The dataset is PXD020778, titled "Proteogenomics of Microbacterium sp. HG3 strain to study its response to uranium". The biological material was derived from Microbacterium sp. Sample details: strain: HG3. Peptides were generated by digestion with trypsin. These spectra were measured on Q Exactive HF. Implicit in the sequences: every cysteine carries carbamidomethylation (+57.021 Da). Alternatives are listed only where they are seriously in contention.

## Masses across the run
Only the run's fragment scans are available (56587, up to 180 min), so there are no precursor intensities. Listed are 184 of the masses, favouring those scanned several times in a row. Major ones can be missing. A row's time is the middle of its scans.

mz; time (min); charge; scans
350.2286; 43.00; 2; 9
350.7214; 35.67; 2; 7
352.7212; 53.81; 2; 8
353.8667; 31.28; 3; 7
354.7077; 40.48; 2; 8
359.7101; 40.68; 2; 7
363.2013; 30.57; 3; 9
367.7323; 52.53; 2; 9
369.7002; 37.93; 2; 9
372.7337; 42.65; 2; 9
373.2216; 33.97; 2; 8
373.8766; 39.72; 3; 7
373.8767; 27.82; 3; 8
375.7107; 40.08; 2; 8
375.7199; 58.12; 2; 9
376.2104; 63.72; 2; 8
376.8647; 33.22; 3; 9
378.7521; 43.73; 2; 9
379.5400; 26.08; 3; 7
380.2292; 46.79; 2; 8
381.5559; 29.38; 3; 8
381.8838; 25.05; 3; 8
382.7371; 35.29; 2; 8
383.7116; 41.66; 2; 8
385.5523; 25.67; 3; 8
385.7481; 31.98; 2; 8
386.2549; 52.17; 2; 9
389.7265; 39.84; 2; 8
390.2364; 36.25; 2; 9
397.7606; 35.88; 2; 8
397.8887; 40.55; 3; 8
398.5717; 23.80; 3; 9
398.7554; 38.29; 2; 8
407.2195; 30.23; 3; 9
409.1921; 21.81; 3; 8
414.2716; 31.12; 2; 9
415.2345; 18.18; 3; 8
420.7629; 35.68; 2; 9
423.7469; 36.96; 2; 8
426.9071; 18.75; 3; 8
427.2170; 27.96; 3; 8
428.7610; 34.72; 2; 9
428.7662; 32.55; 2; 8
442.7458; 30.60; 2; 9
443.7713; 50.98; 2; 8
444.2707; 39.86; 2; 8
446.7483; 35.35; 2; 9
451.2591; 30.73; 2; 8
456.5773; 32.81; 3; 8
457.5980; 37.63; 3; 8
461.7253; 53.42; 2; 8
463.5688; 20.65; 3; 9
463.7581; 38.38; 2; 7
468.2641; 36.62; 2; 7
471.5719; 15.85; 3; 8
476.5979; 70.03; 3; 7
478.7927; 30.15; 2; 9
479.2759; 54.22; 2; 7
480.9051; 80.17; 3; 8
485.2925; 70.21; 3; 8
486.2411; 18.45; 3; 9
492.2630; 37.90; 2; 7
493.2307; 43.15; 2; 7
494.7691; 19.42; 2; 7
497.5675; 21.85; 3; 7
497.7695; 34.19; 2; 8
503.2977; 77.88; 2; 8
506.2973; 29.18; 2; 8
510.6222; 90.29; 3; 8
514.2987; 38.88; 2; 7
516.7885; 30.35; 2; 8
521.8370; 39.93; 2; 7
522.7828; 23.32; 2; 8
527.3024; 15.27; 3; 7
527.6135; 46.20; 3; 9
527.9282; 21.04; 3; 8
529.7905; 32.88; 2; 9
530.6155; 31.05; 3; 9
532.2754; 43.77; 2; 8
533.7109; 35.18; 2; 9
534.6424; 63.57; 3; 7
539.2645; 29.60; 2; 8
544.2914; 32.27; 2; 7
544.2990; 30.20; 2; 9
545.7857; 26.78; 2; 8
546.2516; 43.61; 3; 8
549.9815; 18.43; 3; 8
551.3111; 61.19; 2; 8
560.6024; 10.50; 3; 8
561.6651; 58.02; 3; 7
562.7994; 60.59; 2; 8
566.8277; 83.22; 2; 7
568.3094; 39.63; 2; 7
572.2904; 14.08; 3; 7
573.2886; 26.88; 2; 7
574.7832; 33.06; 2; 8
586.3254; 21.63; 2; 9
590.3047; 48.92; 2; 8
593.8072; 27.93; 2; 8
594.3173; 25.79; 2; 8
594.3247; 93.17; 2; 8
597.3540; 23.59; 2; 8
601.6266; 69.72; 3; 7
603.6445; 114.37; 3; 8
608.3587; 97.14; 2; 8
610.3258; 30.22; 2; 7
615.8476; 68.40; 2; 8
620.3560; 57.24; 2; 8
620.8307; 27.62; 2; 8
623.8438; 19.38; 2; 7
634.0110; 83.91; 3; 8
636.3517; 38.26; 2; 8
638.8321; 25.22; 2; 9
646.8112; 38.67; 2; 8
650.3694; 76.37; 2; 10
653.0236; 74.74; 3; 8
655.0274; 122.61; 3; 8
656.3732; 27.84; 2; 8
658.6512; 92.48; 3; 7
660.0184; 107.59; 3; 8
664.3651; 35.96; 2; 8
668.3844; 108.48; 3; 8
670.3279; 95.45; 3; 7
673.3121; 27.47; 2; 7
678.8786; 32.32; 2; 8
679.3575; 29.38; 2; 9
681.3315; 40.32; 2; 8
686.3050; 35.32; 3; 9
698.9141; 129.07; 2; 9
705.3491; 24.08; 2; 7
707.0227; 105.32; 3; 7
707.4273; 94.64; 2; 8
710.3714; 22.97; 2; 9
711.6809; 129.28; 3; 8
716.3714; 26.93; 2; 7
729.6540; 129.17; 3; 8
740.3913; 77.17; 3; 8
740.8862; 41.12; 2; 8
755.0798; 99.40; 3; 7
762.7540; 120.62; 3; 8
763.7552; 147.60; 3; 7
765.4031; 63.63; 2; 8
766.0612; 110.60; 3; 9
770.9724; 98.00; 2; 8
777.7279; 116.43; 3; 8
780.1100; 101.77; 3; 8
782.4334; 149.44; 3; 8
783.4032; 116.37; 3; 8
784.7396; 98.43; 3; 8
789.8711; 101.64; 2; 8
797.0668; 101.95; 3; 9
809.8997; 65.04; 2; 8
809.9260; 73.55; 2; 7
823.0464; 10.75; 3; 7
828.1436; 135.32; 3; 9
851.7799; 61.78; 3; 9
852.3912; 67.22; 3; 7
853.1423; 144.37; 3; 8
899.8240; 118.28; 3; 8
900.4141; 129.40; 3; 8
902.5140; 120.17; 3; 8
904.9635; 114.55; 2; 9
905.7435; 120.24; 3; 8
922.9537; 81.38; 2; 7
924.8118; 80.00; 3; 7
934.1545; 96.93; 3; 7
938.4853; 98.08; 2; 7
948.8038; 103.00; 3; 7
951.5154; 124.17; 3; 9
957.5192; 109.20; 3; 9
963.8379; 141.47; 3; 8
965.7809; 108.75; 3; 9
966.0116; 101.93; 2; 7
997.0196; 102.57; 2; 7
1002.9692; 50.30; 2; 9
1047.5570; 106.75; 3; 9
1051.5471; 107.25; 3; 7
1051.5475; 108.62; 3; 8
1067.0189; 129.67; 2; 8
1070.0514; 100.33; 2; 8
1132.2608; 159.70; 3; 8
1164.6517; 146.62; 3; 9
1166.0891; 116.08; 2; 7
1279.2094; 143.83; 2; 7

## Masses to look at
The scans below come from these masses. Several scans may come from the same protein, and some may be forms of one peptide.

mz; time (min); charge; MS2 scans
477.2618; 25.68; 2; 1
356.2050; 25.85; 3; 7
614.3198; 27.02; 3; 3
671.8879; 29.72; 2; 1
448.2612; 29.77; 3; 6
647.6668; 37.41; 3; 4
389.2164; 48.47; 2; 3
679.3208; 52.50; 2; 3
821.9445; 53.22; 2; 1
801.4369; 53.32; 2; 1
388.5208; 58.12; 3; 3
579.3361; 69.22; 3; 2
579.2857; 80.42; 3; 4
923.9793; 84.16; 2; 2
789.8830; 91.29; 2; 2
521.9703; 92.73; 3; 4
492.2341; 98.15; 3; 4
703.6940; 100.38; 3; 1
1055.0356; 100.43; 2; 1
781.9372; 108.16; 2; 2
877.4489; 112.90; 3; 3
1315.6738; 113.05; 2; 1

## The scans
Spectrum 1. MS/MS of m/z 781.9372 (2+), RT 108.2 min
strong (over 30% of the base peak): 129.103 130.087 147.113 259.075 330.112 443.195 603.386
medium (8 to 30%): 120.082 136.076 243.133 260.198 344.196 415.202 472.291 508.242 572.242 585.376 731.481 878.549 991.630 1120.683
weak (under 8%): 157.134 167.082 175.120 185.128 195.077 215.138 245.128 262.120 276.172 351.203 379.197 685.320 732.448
Annotation:
- immonium F, 120.08
- y1-H2O, 129.10
- y1-NH3, 130.09
- y1, 147.11
- int. AL-CO, 157.13
- int. AL, 185.13
- b2-CH4SO, 195.08
- int. LE-CO, 215.14
- int. LE, 243.13
- int. PF, 245.13
- b2, 259.08
- y2, 260.20
- int. FK, 276.17
- b3, 330.11
- int. PFV, 344.20
- b4-CH4SO, 379.20
- a4, 415.20
- b4, 443.20
- int. KPFV, 472.29
- b5-CH4SO, 508.24
- b5, 572.24
- y5, 603.39
- b6, 685.32
- y6, 731.48
- y7, 878.55
- y8, 991.63
- y9, 1120.68
Peptide: [-17.0265]-QM[+15.9949]ALELFKPFVIK (almost certain)
Protein: DNA-directed RNA polymerase subunit beta' (rpoC, A0AAJ5VCT3, Microbacterium maritypicum)

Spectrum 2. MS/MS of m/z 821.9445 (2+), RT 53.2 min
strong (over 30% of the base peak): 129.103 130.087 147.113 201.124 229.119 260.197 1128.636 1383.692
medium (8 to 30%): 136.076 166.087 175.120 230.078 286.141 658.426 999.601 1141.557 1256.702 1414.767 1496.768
Annotation:
- y1-H2O, 129.10
- y1-NH3, 130.09
- y1, 147.11
- a2, 201.12
- b2, 229.12
- y2, 260.20
- b3, 286.14
- y5, 658.43
- y8, 999.60
- y9, 1128.64
- b10, 1141.56
- y10, 1256.70
- b12, 1383.69
- y12, 1414.77
- b13, 1496.77
Peptide: DLGTQENNIRLELK (almost certain)
Protein: DNA-directed RNA polymerase subunit beta' (rpoC, A0AAJ5VCT3, Microbacterium maritypicum)

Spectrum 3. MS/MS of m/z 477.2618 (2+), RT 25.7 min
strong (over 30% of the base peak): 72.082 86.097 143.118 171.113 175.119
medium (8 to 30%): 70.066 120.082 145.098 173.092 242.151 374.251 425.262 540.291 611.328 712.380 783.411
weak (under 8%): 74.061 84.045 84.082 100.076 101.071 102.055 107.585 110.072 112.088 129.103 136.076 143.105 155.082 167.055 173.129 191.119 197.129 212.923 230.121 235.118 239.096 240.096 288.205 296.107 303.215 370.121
Annotation:
- immonium T, 74.06
- immonium L/I, 86.10
- immonium H, 110.07
- immonium R-NH3, 112.09
- a2, 143.12
- int. AT-CO, 145.10
- int. AT-H2O, 155.08
- b2, 171.11
- int. AT, 173.09
- y1, 175.12
- b3, 242.15
- y2, 288.21
- y3, 425.26
- y4, 540.29
- y5, 611.33
- y6, 712.38
- y7, 783.41
Peptide: GLATADHIR (almost certain)
Protein: DNA-directed RNA polymerase subunit beta' (rpoC, A0AAJ5VCT3, Microbacterium maritypicum)

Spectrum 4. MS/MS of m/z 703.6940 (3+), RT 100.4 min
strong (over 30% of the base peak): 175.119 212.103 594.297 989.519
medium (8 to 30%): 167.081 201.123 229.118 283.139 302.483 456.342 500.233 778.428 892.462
Annotation:
- y1, 175.12
- a2, 201.12
- int. PN, 212.10
- b2, 229.12
- int. PNA, 283.14
- b5, 500.23
- y5, 594.30
- y7, 778.43
- y8, 892.46
- y9, 989.52
Peptide: IDVDGITTFASPNALSAFNR (more likely than not); or LDVDGITTFASPNALSAFNR (less likely)
Leucine and isoleucine cannot be told apart here.
Protein: histidine kinase (F6W70_06040, A0AAD3X433, Microbacterium maritypicum)

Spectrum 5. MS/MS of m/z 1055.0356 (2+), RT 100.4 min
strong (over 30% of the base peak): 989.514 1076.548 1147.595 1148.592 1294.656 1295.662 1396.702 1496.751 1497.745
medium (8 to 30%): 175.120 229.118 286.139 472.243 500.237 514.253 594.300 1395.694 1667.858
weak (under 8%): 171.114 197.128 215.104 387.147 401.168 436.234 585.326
Annotation:
- int. GI, 171.11
- y1, 175.12
- int. DV, 215.10
- b2, 229.12
- int. DGI, 286.14
- y3, 436.23
- a5, 472.24
- b5, 500.24
- y5, 594.30
- y9, 989.51
- y10, 1076.55
- y11, 1147.60
- y11 isotope, 1148.59
- y12, 1294.66
- y12 isotope, 1295.66
- y13, 1395.69
- y14, 1496.75
- b15-H2O, 1497.75
Peptide: IDVDGITTFASPNALSAFNR (highly likely); or LDVDGITTFASPNALSAFNR (less likely)
Leucine and isoleucine cannot be told apart here.
Protein: histidine kinase (F6W70_06040, A0AAD3X433, Microbacterium maritypicum)

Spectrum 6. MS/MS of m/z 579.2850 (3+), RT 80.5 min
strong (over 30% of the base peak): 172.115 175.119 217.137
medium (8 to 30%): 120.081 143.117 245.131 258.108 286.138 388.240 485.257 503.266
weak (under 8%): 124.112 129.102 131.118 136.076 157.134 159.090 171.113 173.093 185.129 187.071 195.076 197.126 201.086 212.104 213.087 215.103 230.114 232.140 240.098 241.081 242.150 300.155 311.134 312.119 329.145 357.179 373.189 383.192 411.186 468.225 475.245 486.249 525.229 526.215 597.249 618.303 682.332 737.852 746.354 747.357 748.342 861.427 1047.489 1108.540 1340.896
Annotation:
- immonium F, 120.08
- int. AV-CO, 143.12
- int. AL-CO, 157.13
- int. AV, 171.11
- int. EA-CO, 173.09
- y1, 175.12
- int. AL, 185.13
- int. DA, 187.07
- int. EA, 201.09
- int. VD, 215.10
- a2, 217.14
- int. QE-CO, 230.11
- int. QE-H2O, 240.10
- int. LQ, 242.15
- b2, 245.13
- int. QE, 258.11
- int. AVD, 286.14
- int. EAV, 300.16
- int. QEA-H2O, 311.13
- int. QEA, 329.15
- int. AVDA, 357.18
- b3, 373.19
- y3, 388.24
- y8^2+, 475.25
- y4-H2O, 485.26
- y4, 503.27
- y12^2+, 682.33
- y13-NH3^2+, 737.85
- y13^2+, 746.35
- y6-H2O, 747.36
- y6-NH3, 748.34
- y7-NH3, 861.43
- y9-NH3, 1047.49
Peptide: MLQEAVDALFDN[+0.9840]GRR (almost certain)
Protein: DNA-directed RNA polymerase subunit beta' (rpoC, A0AAJ5VCT3, Microbacterium maritypicum)

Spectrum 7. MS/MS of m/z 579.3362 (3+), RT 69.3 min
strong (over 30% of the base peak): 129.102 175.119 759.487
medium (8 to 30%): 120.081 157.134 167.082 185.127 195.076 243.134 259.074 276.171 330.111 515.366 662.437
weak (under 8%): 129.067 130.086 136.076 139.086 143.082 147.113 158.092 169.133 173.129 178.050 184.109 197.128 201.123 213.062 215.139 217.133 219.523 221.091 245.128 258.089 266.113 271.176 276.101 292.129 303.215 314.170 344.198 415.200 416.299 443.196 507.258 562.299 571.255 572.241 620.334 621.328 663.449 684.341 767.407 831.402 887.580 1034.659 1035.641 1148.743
Annotation:
- immonium F, 120.08
- int. AL-CO, 157.13
- y1-NH3, 158.09
- y1, 175.12
- int. AL, 185.13
- int. LE-CO, 215.14
- int. PF-CO, 217.13
- int. LE, 243.13
- int. PF, 245.13
- b2-H2O, 258.09
- b2-NH3, 259.07
- b2, 276.10
- int. FK, 276.17
- y2, 303.22
- int. ALE, 314.17
- b3-NH3, 330.11
- int. PFV, 344.20
- y3, 416.30
- b4-NH3, 443.20
- y4, 515.37
- b5-H2O, 571.26
- b5-NH3, 572.24
- y5, 662.44
- b6-H2O, 684.34
- y6, 759.49
- b7-H2O, 831.40
- y7, 887.58
- y8, 1034.66
Peptide: QM[+15.9949]ALELFKPFVIKR (almost certain)
Protein: DNA-directed RNA polymerase subunit beta' (rpoC, A0AAJ5VCT3, Microbacterium maritypicum)

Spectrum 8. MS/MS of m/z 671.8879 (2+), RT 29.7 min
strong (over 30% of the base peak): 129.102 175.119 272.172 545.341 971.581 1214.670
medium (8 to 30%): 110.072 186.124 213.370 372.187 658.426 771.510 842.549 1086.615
Annotation:
- y1, 175.12
- b2, 186.12
- b4, 372.19
- y4, 545.34
- y5, 658.43
- y6, 771.51
- y7, 842.55
- y8, 971.58
- y9, 1086.62
- y11, 1214.67
Peptide: KGADEAILKLER (almost certain)
Protein: DNA-directed RNA polymerase subunit beta' (rpoC, A0AAJ5VCT3, Microbacterium maritypicum)

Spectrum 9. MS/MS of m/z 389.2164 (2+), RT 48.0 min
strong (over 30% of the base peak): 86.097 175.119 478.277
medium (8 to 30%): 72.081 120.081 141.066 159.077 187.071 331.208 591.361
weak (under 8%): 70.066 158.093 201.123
Annotation:
- immonium V, 72.08
- immonium L/I, 86.10
- immonium F, 120.08
- y1-NH3, 158.09
- a2, 159.08
- y1, 175.12
- b2, 187.07
- y3, 331.21
- y4, 478.28
- y5, 591.36
Peptide: ADLFGVR (almost certain)
Protein: FHA domain-containing protein (F6W70_16700, A0AAD3ZX49, Microbacterium maritypicum)

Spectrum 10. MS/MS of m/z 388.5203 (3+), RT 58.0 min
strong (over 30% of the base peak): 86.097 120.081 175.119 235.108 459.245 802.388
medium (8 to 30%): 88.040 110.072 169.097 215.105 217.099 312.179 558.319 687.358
Annotation:
- immonium D, 88.04
- immonium H, 110.07
- immonium F, 120.08
- y1, 175.12
- b2, 215.11
- y2, 312.18
- y3, 459.25
- y4, 558.32
- y5, 687.36
- y6, 802.39
Peptide: VDFDEVFHR (almost certain)
Protein: histidine kinase (F6W70_06040, A0AAD3X433, Microbacterium maritypicum)

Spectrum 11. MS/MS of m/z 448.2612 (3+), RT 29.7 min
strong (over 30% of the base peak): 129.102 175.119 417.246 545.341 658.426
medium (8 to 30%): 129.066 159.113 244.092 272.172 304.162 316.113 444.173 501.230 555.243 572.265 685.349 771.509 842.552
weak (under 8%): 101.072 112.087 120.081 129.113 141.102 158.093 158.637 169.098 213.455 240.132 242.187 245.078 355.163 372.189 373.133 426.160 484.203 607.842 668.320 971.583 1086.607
Same neutral mass as scan 8, at another charge and at about the same time. Recurring here: that scan's b4, y1, y4, y5, y6, y7, y8 and y9.
Annotation:
- int. GA-CO, 101.07
- immonium R-NH3, 112.09
- int. GA, 129.07
- immonium R, 129.11
- y1-NH3, 158.09
- b2-NH3, 169.10
- y1, 175.12
- b3-NH3, 240.13
- int. LK, 242.19
- int. GAD, 244.09
- int. DE, 245.08
- y2, 304.16
- int. ADE, 316.11
- b4-NH3, 355.16
- b4, 372.19
- int. GADE, 373.13
- y3, 417.25
- b5-NH3, 484.20
- b5, 501.23
- y4, 545.34
- b6-NH3, 555.24
- b6, 572.27
- y11^2+, 607.84
- y5, 658.43
- b7-NH3, 668.32
- b7, 685.35
- y6, 771.51
- y7, 842.55
- y8, 971.58
- y9, 1086.61
Peptide: KGADEAILKLER (almost certain)
Protein: DNA-directed RNA polymerase subunit beta' (rpoC, A0AAJ5VCT3, Microbacterium maritypicum)

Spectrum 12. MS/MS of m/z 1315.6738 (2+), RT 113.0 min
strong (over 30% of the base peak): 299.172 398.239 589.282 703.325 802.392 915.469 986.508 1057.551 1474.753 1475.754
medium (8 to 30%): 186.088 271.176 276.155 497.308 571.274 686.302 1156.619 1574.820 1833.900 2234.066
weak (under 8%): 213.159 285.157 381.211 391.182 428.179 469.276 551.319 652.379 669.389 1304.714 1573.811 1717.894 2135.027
Annotation:
- b2, 186.09
- int. LV, 213.16
- a3, 271.18
- y2, 276.16
- b3, 299.17
- b4-NH3, 381.21
- y3, 391.18
- b4, 398.24
- int. NPTD, 428.18
- b5, 497.31
- b6-NH3, 551.32
- y5-H2O, 571.27
- y5, 589.28
- b7, 669.39
- y6-NH3, 686.30
- y6, 703.33
- y7, 802.39
- y8, 915.47
- y9, 986.51
- y10, 1057.55
- y11, 1156.62
- y14, 1474.75
- y14 isotope, 1475.75
Peptide: NALVVATEDGSVGNFVAAIVNPTDEK (almost certain)

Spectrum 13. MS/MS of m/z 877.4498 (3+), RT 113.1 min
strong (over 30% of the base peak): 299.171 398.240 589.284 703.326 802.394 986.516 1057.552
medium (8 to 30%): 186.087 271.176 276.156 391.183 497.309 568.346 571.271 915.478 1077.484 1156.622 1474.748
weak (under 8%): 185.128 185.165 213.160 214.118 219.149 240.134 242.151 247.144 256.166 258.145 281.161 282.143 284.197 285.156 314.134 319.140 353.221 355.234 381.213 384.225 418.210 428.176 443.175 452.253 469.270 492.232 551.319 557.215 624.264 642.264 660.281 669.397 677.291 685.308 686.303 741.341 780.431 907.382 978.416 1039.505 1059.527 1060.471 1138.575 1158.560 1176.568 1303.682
The same neutral mass as scan 12, in a different charge state and at about the same time. Recurring here: that scan's y5, y6, y7, y8, y9, y10, y11 and y14.
Annotation:
- int. AL, 185.13
- int. LV-CO, 185.17
- b2, 186.09
- int. LV, 213.16
- int. VN, 214.12
- int. FV-CO, 219.15
- int. VAA, 242.15
- int. FV, 247.14
- int. AAI, 256.17
- y2-H2O, 258.15
- a3, 271.18
- y2, 276.16
- b3-H2O, 281.16
- b3-NH3, 282.14
- int. ALV, 284.20
- b3, 299.17
- int. PTD, 314.13
- int. GNF, 319.14
- int. VAAI, 355.23
- b4-NH3, 381.21
- y3, 391.18
- b4, 398.24
- int. VGNF, 418.21
- int. NPTD, 428.18
- int. PTDE, 443.18
- y4, 492.23
- b5, 497.31
- b6-NH3, 551.32
- b6, 568.35
- y5-H2O, 571.27
- y5, 589.28
- b7, 669.40
- y6-NH3, 686.30
- y6, 703.33
- b8-H2O, 780.43
- y7, 802.39
- y8, 915.48
- y9, 986.52
- b11-H2O, 1039.51
- y10, 1057.55
- b12-H2O, 1138.58
- y11, 1156.62
- y12, 1303.68
- y14, 1474.75
Peptide: NALVVATEDGSVGNFVAAIVNPTDEK (almost certain)

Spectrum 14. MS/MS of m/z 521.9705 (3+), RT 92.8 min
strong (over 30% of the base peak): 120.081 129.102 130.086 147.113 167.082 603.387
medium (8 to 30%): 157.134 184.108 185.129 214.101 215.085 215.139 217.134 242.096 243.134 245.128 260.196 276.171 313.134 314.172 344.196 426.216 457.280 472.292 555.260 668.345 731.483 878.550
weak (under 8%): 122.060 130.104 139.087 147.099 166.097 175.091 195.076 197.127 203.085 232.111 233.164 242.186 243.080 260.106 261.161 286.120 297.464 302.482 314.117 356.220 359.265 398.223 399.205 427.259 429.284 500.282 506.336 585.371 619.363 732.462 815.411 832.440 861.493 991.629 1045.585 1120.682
Relative to scan 1, the neutral mass is about 1.03 Da heavier. Recurring here: scan 1's y1, y2, y5, y6, y7, y8 and y9. Moved by the same mass: scan 1's b2 to 260.11.
Annotation:
- immonium F, 120.08
- y1-H2O, 129.10
- y1-NH3, 130.09
- y1-H2O isotope, 130.10
- y1, 147.11
- a2, 232.11
- b2-H2O, 242.10
- y2-H2O, 242.19
- b2-NH3, 243.08
- b2, 260.11
- y2, 260.20
- b3-H2O, 313.13
- b3-NH3, 314.12
- int. ALE, 314.17
- int. PFV, 344.20
- int. LEL, 356.22
- y3, 359.27
- b4-H2O, 426.22
- int. PFVI, 457.28
- int. KPFV, 472.29
- y4, 506.34
- b5-H2O, 555.26
- y5, 603.39
- b6-H2O, 668.35
- y6, 731.48
- b7-H2O, 815.41
- y7, 878.55
- y8, 991.63
- y9, 1120.68
Peptide: QMALELFKPFVIK (almost certain)
Protein: DNA-directed RNA polymerase subunit beta' (rpoC, A0AAJ5VCT3, Microbacterium maritypicum)

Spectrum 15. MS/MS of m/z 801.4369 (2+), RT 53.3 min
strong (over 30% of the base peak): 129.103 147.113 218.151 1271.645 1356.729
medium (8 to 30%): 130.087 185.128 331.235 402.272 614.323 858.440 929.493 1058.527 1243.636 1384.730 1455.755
Annotation:
- y1-H2O, 129.10
- y1-NH3, 130.09
- y1, 147.11
- int. AI, 185.13
- y2, 218.15
- y3, 331.24
- y4, 402.27
- b6, 614.32
- b8, 858.44
- b9, 929.49
- b10, 1058.53
- b13, 1271.65
- a14, 1356.73
- b14, 1384.73
- b15, 1455.76
Peptide: LRDAGTPFAEAAAIAK (almost certain)

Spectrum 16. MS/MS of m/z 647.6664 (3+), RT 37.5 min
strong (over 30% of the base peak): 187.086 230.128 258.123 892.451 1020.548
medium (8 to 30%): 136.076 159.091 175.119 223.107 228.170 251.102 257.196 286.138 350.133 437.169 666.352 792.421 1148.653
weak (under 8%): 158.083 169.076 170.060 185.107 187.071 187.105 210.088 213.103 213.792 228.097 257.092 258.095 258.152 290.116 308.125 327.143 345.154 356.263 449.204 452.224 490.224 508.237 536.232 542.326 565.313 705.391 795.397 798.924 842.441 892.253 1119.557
Annotation:
- immonium Y, 136.08
- immonium W, 159.09
- y1, 175.12
- int. GE, 187.07
- int. SY-CO, 223.11
- int. VK, 228.17
- a2, 230.13
- int. SY, 251.10
- int. KK, 257.20
- b2, 258.12
- int. GEV, 286.14
- int. SYG, 308.13
- b3-H2O, 327.14
- b3, 345.15
- int. YGE, 350.13
- int. VKK, 356.26
- int. SYGE, 437.17
- int. YGEV, 449.20
- y3, 452.22
- y4, 565.31
- y5, 666.35
- y6, 795.40
- y13^2+, 798.92
- y14^2+, 842.44
- y7, 892.45
- y8, 1020.55
- y9, 1148.65
Peptide: AWSYGEVKKPETINYR (almost certain)
Protein: DNA-directed RNA polymerase subunit beta' (rpoC, A0AAJ5VCT3, Microbacterium maritypicum)

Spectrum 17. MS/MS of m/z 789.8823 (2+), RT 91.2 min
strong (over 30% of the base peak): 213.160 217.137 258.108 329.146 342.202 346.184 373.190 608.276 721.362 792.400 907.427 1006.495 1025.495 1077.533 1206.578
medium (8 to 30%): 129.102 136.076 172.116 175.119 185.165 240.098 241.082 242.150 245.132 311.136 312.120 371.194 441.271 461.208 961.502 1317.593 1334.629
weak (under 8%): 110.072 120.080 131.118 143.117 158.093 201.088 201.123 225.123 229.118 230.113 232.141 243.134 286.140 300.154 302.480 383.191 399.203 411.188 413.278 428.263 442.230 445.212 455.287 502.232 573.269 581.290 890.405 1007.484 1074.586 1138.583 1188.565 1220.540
Relative to scan 6, the neutral mass is about 157.08 Da lighter. Shared peaks include that scan's b2, b3 and y1. Shifted by that mass: that scan's y4 to 346.18 (y3 here).
Annotation:
- immonium F, 120.08
- y1-NH3, 158.09
- y1, 175.12
- int. EA, 201.09
- a2, 217.14
- int. QE-CO, 230.11
- y2, 232.14
- int. QE-H2O, 240.10
- int. LQ, 242.15
- b2, 245.13
- int. QE, 258.11
- int. AVD, 286.14
- int. EAV, 300.15
- int. QEA-H2O, 311.14
- int. QEA, 329.15
- y3, 346.18
- int. LQE, 371.19
- b3, 373.19
- int. LQEA, 442.23
- y8-H2O^2+, 445.21
- y4, 461.21
- b4, 502.23
- b5, 573.27
- y5, 608.28
- y6, 721.36
- y7, 792.40
- y8-NH3, 890.41
- y8, 907.43
- y9, 1006.50
- y10, 1077.53
- y11-H2O, 1188.57
- y11, 1206.58
- y12, 1334.63
Peptide: MLQEAVDALFDNGR (almost certain)
Protein: DNA-directed RNA polymerase subunit beta' (rpoC, A0AAJ5VCT3, Microbacterium maritypicum)

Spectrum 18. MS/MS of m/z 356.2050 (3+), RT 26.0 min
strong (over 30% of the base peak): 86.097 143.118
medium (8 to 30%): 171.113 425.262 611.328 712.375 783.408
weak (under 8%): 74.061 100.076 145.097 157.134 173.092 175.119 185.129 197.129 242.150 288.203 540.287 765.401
Compared with scan 3, this peptide measures about 113.08 Da heavier. Recurring here: that scan's y1, y2, y3, y4, y5, y6 and y7.
Annotation:
- immonium T, 74.06
- immonium L/I, 86.10
- a2, 143.12
- int. AT-CO, 145.10
- int. LA-CO, 157.13
- b2, 171.11
- int. AT, 173.09
- y1, 175.12
- int. LA, 185.13
- int. GLA, 242.15
- y2, 288.20
- y3, 425.26
- y4, 540.29
- y5, 611.33
- y6, 712.38
- y7-H2O, 765.40
- y7, 783.41
Peptide: IGLATADHIR (almost certain)
Protein: DNA-directed RNA polymerase subunit beta' (rpoC, A0AAJ5VCT3, Microbacterium maritypicum)

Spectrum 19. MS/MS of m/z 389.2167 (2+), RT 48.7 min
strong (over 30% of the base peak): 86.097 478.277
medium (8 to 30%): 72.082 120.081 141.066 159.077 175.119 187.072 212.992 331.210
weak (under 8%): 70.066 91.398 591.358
The same precursor as scan 9. Shared peaks include that scan's b2, y1, y3, y4 and y5.
Annotation:
- immonium V, 72.08
- immonium L/I, 86.10
- immonium F, 120.08
- a2, 159.08
- y1, 175.12
- b2, 187.07
- y3, 331.21
- y4, 478.28
- y5, 591.36
Peptide: ADLFGVR (highly likely)
Protein: FHA domain-containing protein (F6W70_16700, A0AAD3ZX49, Microbacterium maritypicum)

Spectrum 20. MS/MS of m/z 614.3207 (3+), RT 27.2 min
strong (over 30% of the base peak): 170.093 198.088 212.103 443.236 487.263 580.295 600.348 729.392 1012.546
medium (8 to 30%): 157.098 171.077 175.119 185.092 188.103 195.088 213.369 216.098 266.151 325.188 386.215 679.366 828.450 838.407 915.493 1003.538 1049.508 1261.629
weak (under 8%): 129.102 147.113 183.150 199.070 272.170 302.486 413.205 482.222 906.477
Annotation:
- b2-H2O, 171.08
- y1, 175.12
- int. GGP, 212.10
- int. LPN, 325.19
- y4, 386.22
- y5, 443.24
- y6, 580.30
- y7, 679.37
- b9, 838.41
- y9, 906.48
- y10, 1003.54
- b11, 1049.51
Peptide: TSTGHGSPLPNLVHGGPGR (highly likely)

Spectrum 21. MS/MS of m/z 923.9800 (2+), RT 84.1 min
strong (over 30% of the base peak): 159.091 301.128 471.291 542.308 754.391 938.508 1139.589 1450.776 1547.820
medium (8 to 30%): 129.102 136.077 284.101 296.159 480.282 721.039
Annotation:
- immonium W, 159.09
- b2-NH3, 284.10
- int. PPT, 296.16
- b2, 301.13
- int. PPTLA, 480.28
- y6, 542.31
- y8, 754.39
- y10, 938.51
Peptide: WNPPTLAELAPDAGAPAR (about even)

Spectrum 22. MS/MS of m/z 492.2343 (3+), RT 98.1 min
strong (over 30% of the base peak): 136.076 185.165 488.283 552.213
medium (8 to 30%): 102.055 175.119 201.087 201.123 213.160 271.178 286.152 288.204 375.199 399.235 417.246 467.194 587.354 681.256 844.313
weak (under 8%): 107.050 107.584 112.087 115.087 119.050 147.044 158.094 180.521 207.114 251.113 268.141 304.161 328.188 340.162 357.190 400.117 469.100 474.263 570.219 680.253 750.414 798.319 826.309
Annotation:
- a1, 102.06
- immonium R-NH3, 112.09
- y1-NH3, 158.09
- y1, 175.12
- y2-NH3, 271.18
- y2, 288.20
- y6-NH3^2+, 357.19
- y3-H2O, 399.24
- y3, 417.25
- y4, 488.28
Peptide: [+42.0106]-SIEEEDELAELR (more likely than not)
Protein: Uncharacterized protein (NS220_05595, A0A147EZ02, Microbacterium testaceum), if the peptide is right

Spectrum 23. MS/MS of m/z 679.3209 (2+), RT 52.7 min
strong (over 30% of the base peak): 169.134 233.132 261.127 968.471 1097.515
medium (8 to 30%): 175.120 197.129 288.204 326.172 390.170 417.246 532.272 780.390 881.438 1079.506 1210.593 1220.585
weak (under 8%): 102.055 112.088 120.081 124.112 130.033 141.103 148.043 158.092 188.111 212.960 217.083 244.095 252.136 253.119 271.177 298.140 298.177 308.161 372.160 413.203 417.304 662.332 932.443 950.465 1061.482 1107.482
Annotation:
- immonium E, 102.06
- immonium R-NH3, 112.09
- immonium F, 120.08
- y1-NH3, 158.09
- y1, 175.12
- b2-CH4SO, 197.13
- int. ES, 217.08
- a2, 233.13
- b2, 261.13
- y2-NH3, 271.18
- y2, 288.20
- b3-CH4SO, 326.17
- b3-H2O, 372.16
- b3, 390.17
- b4-CH4SO, 413.20
- y3, 417.25
- y4, 532.27
- y6, 780.39
- y7, 881.44
- y8-H2O, 950.47
- y8, 968.47
- y9-H2O, 1079.51
- y9, 1097.52
- y10, 1210.59
Peptide: M[+15.9949]LESTTFDELR (almost certain)
Protein: DNA-directed RNA polymerase subunit beta' (rpoC, A0AAJ5VCT3, Microbacterium maritypicum)

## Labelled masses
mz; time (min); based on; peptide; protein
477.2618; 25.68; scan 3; GLATADHIR; rpoC
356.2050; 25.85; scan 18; IGLATADHIR; rpoC
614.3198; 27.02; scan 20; TSTGHGSPLPNLVHGGPGR; -
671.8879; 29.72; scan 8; KGADEAILKLER; rpoC
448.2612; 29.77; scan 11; KGADEAILKLER; rpoC
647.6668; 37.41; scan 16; AWSYGEVKKPETINYR; rpoC
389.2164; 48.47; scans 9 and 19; ADLFGVR; FHA domain-containing protein (A0AAD3ZX49)
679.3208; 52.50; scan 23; M[+15.9949]LESTTFDELR; rpoC
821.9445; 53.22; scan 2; DLGTQENNIRLELK; rpoC
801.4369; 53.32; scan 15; LRDAGTPFAEAAAIAK; -
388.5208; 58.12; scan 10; VDFDEVFHR; histidine kinase (A0AAD3X433)
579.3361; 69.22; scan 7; QM[+15.9949]ALELFKPFVIKR; rpoC
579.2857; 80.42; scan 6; MLQEAVDALFDN[+0.9840]GRR; rpoC
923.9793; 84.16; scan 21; WNPPTLAELAPDAGAPAR (uncertain); -
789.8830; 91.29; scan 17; MLQEAVDALFDNGR; rpoC
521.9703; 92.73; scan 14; QMALELFKPFVIK; rpoC
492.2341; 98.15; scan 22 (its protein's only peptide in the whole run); [+42.0106]-SIEEEDELAELR (uncertain); Uncharacterized protein (A0A147EZ02), if the peptide is right (rests on one peptide)
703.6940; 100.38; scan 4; IDVDGITTFASPNALSAFNR (I or L uncertain); histidine kinase (A0AAD3X433)
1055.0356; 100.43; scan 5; IDVDGITTFASPNALSAFNR; histidine kinase (A0AAD3X433)
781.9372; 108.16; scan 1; [-17.0265]-QM[+15.9949]ALELFKPFVIK; rpoC
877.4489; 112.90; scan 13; NALVVATEDGSVGNFVAAIVNPTDEK; -
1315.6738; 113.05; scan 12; NALVVATEDGSVGNFVAAIVNPTDEK; -

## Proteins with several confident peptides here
- Scans 1, 2, 3, 6, 7, 8, 11, 14, 16, 17, 18 and 23: 10 peptides of DNA-directed RNA polymerase subunit beta' (rpoC, A0AAJ5VCT3, Microbacterium maritypicum). These scans cover residues 1-37, 147-160, 210-221, 373-387 and 446-459 of its 1291 residues.
- Scans 4, 5 and 10: 2 peptides of histidine kinase (F6W70_06040, A0AAD3X433, Microbacterium maritypicum). These scans cover residues 188-207 and 357-365 of its 494 residues.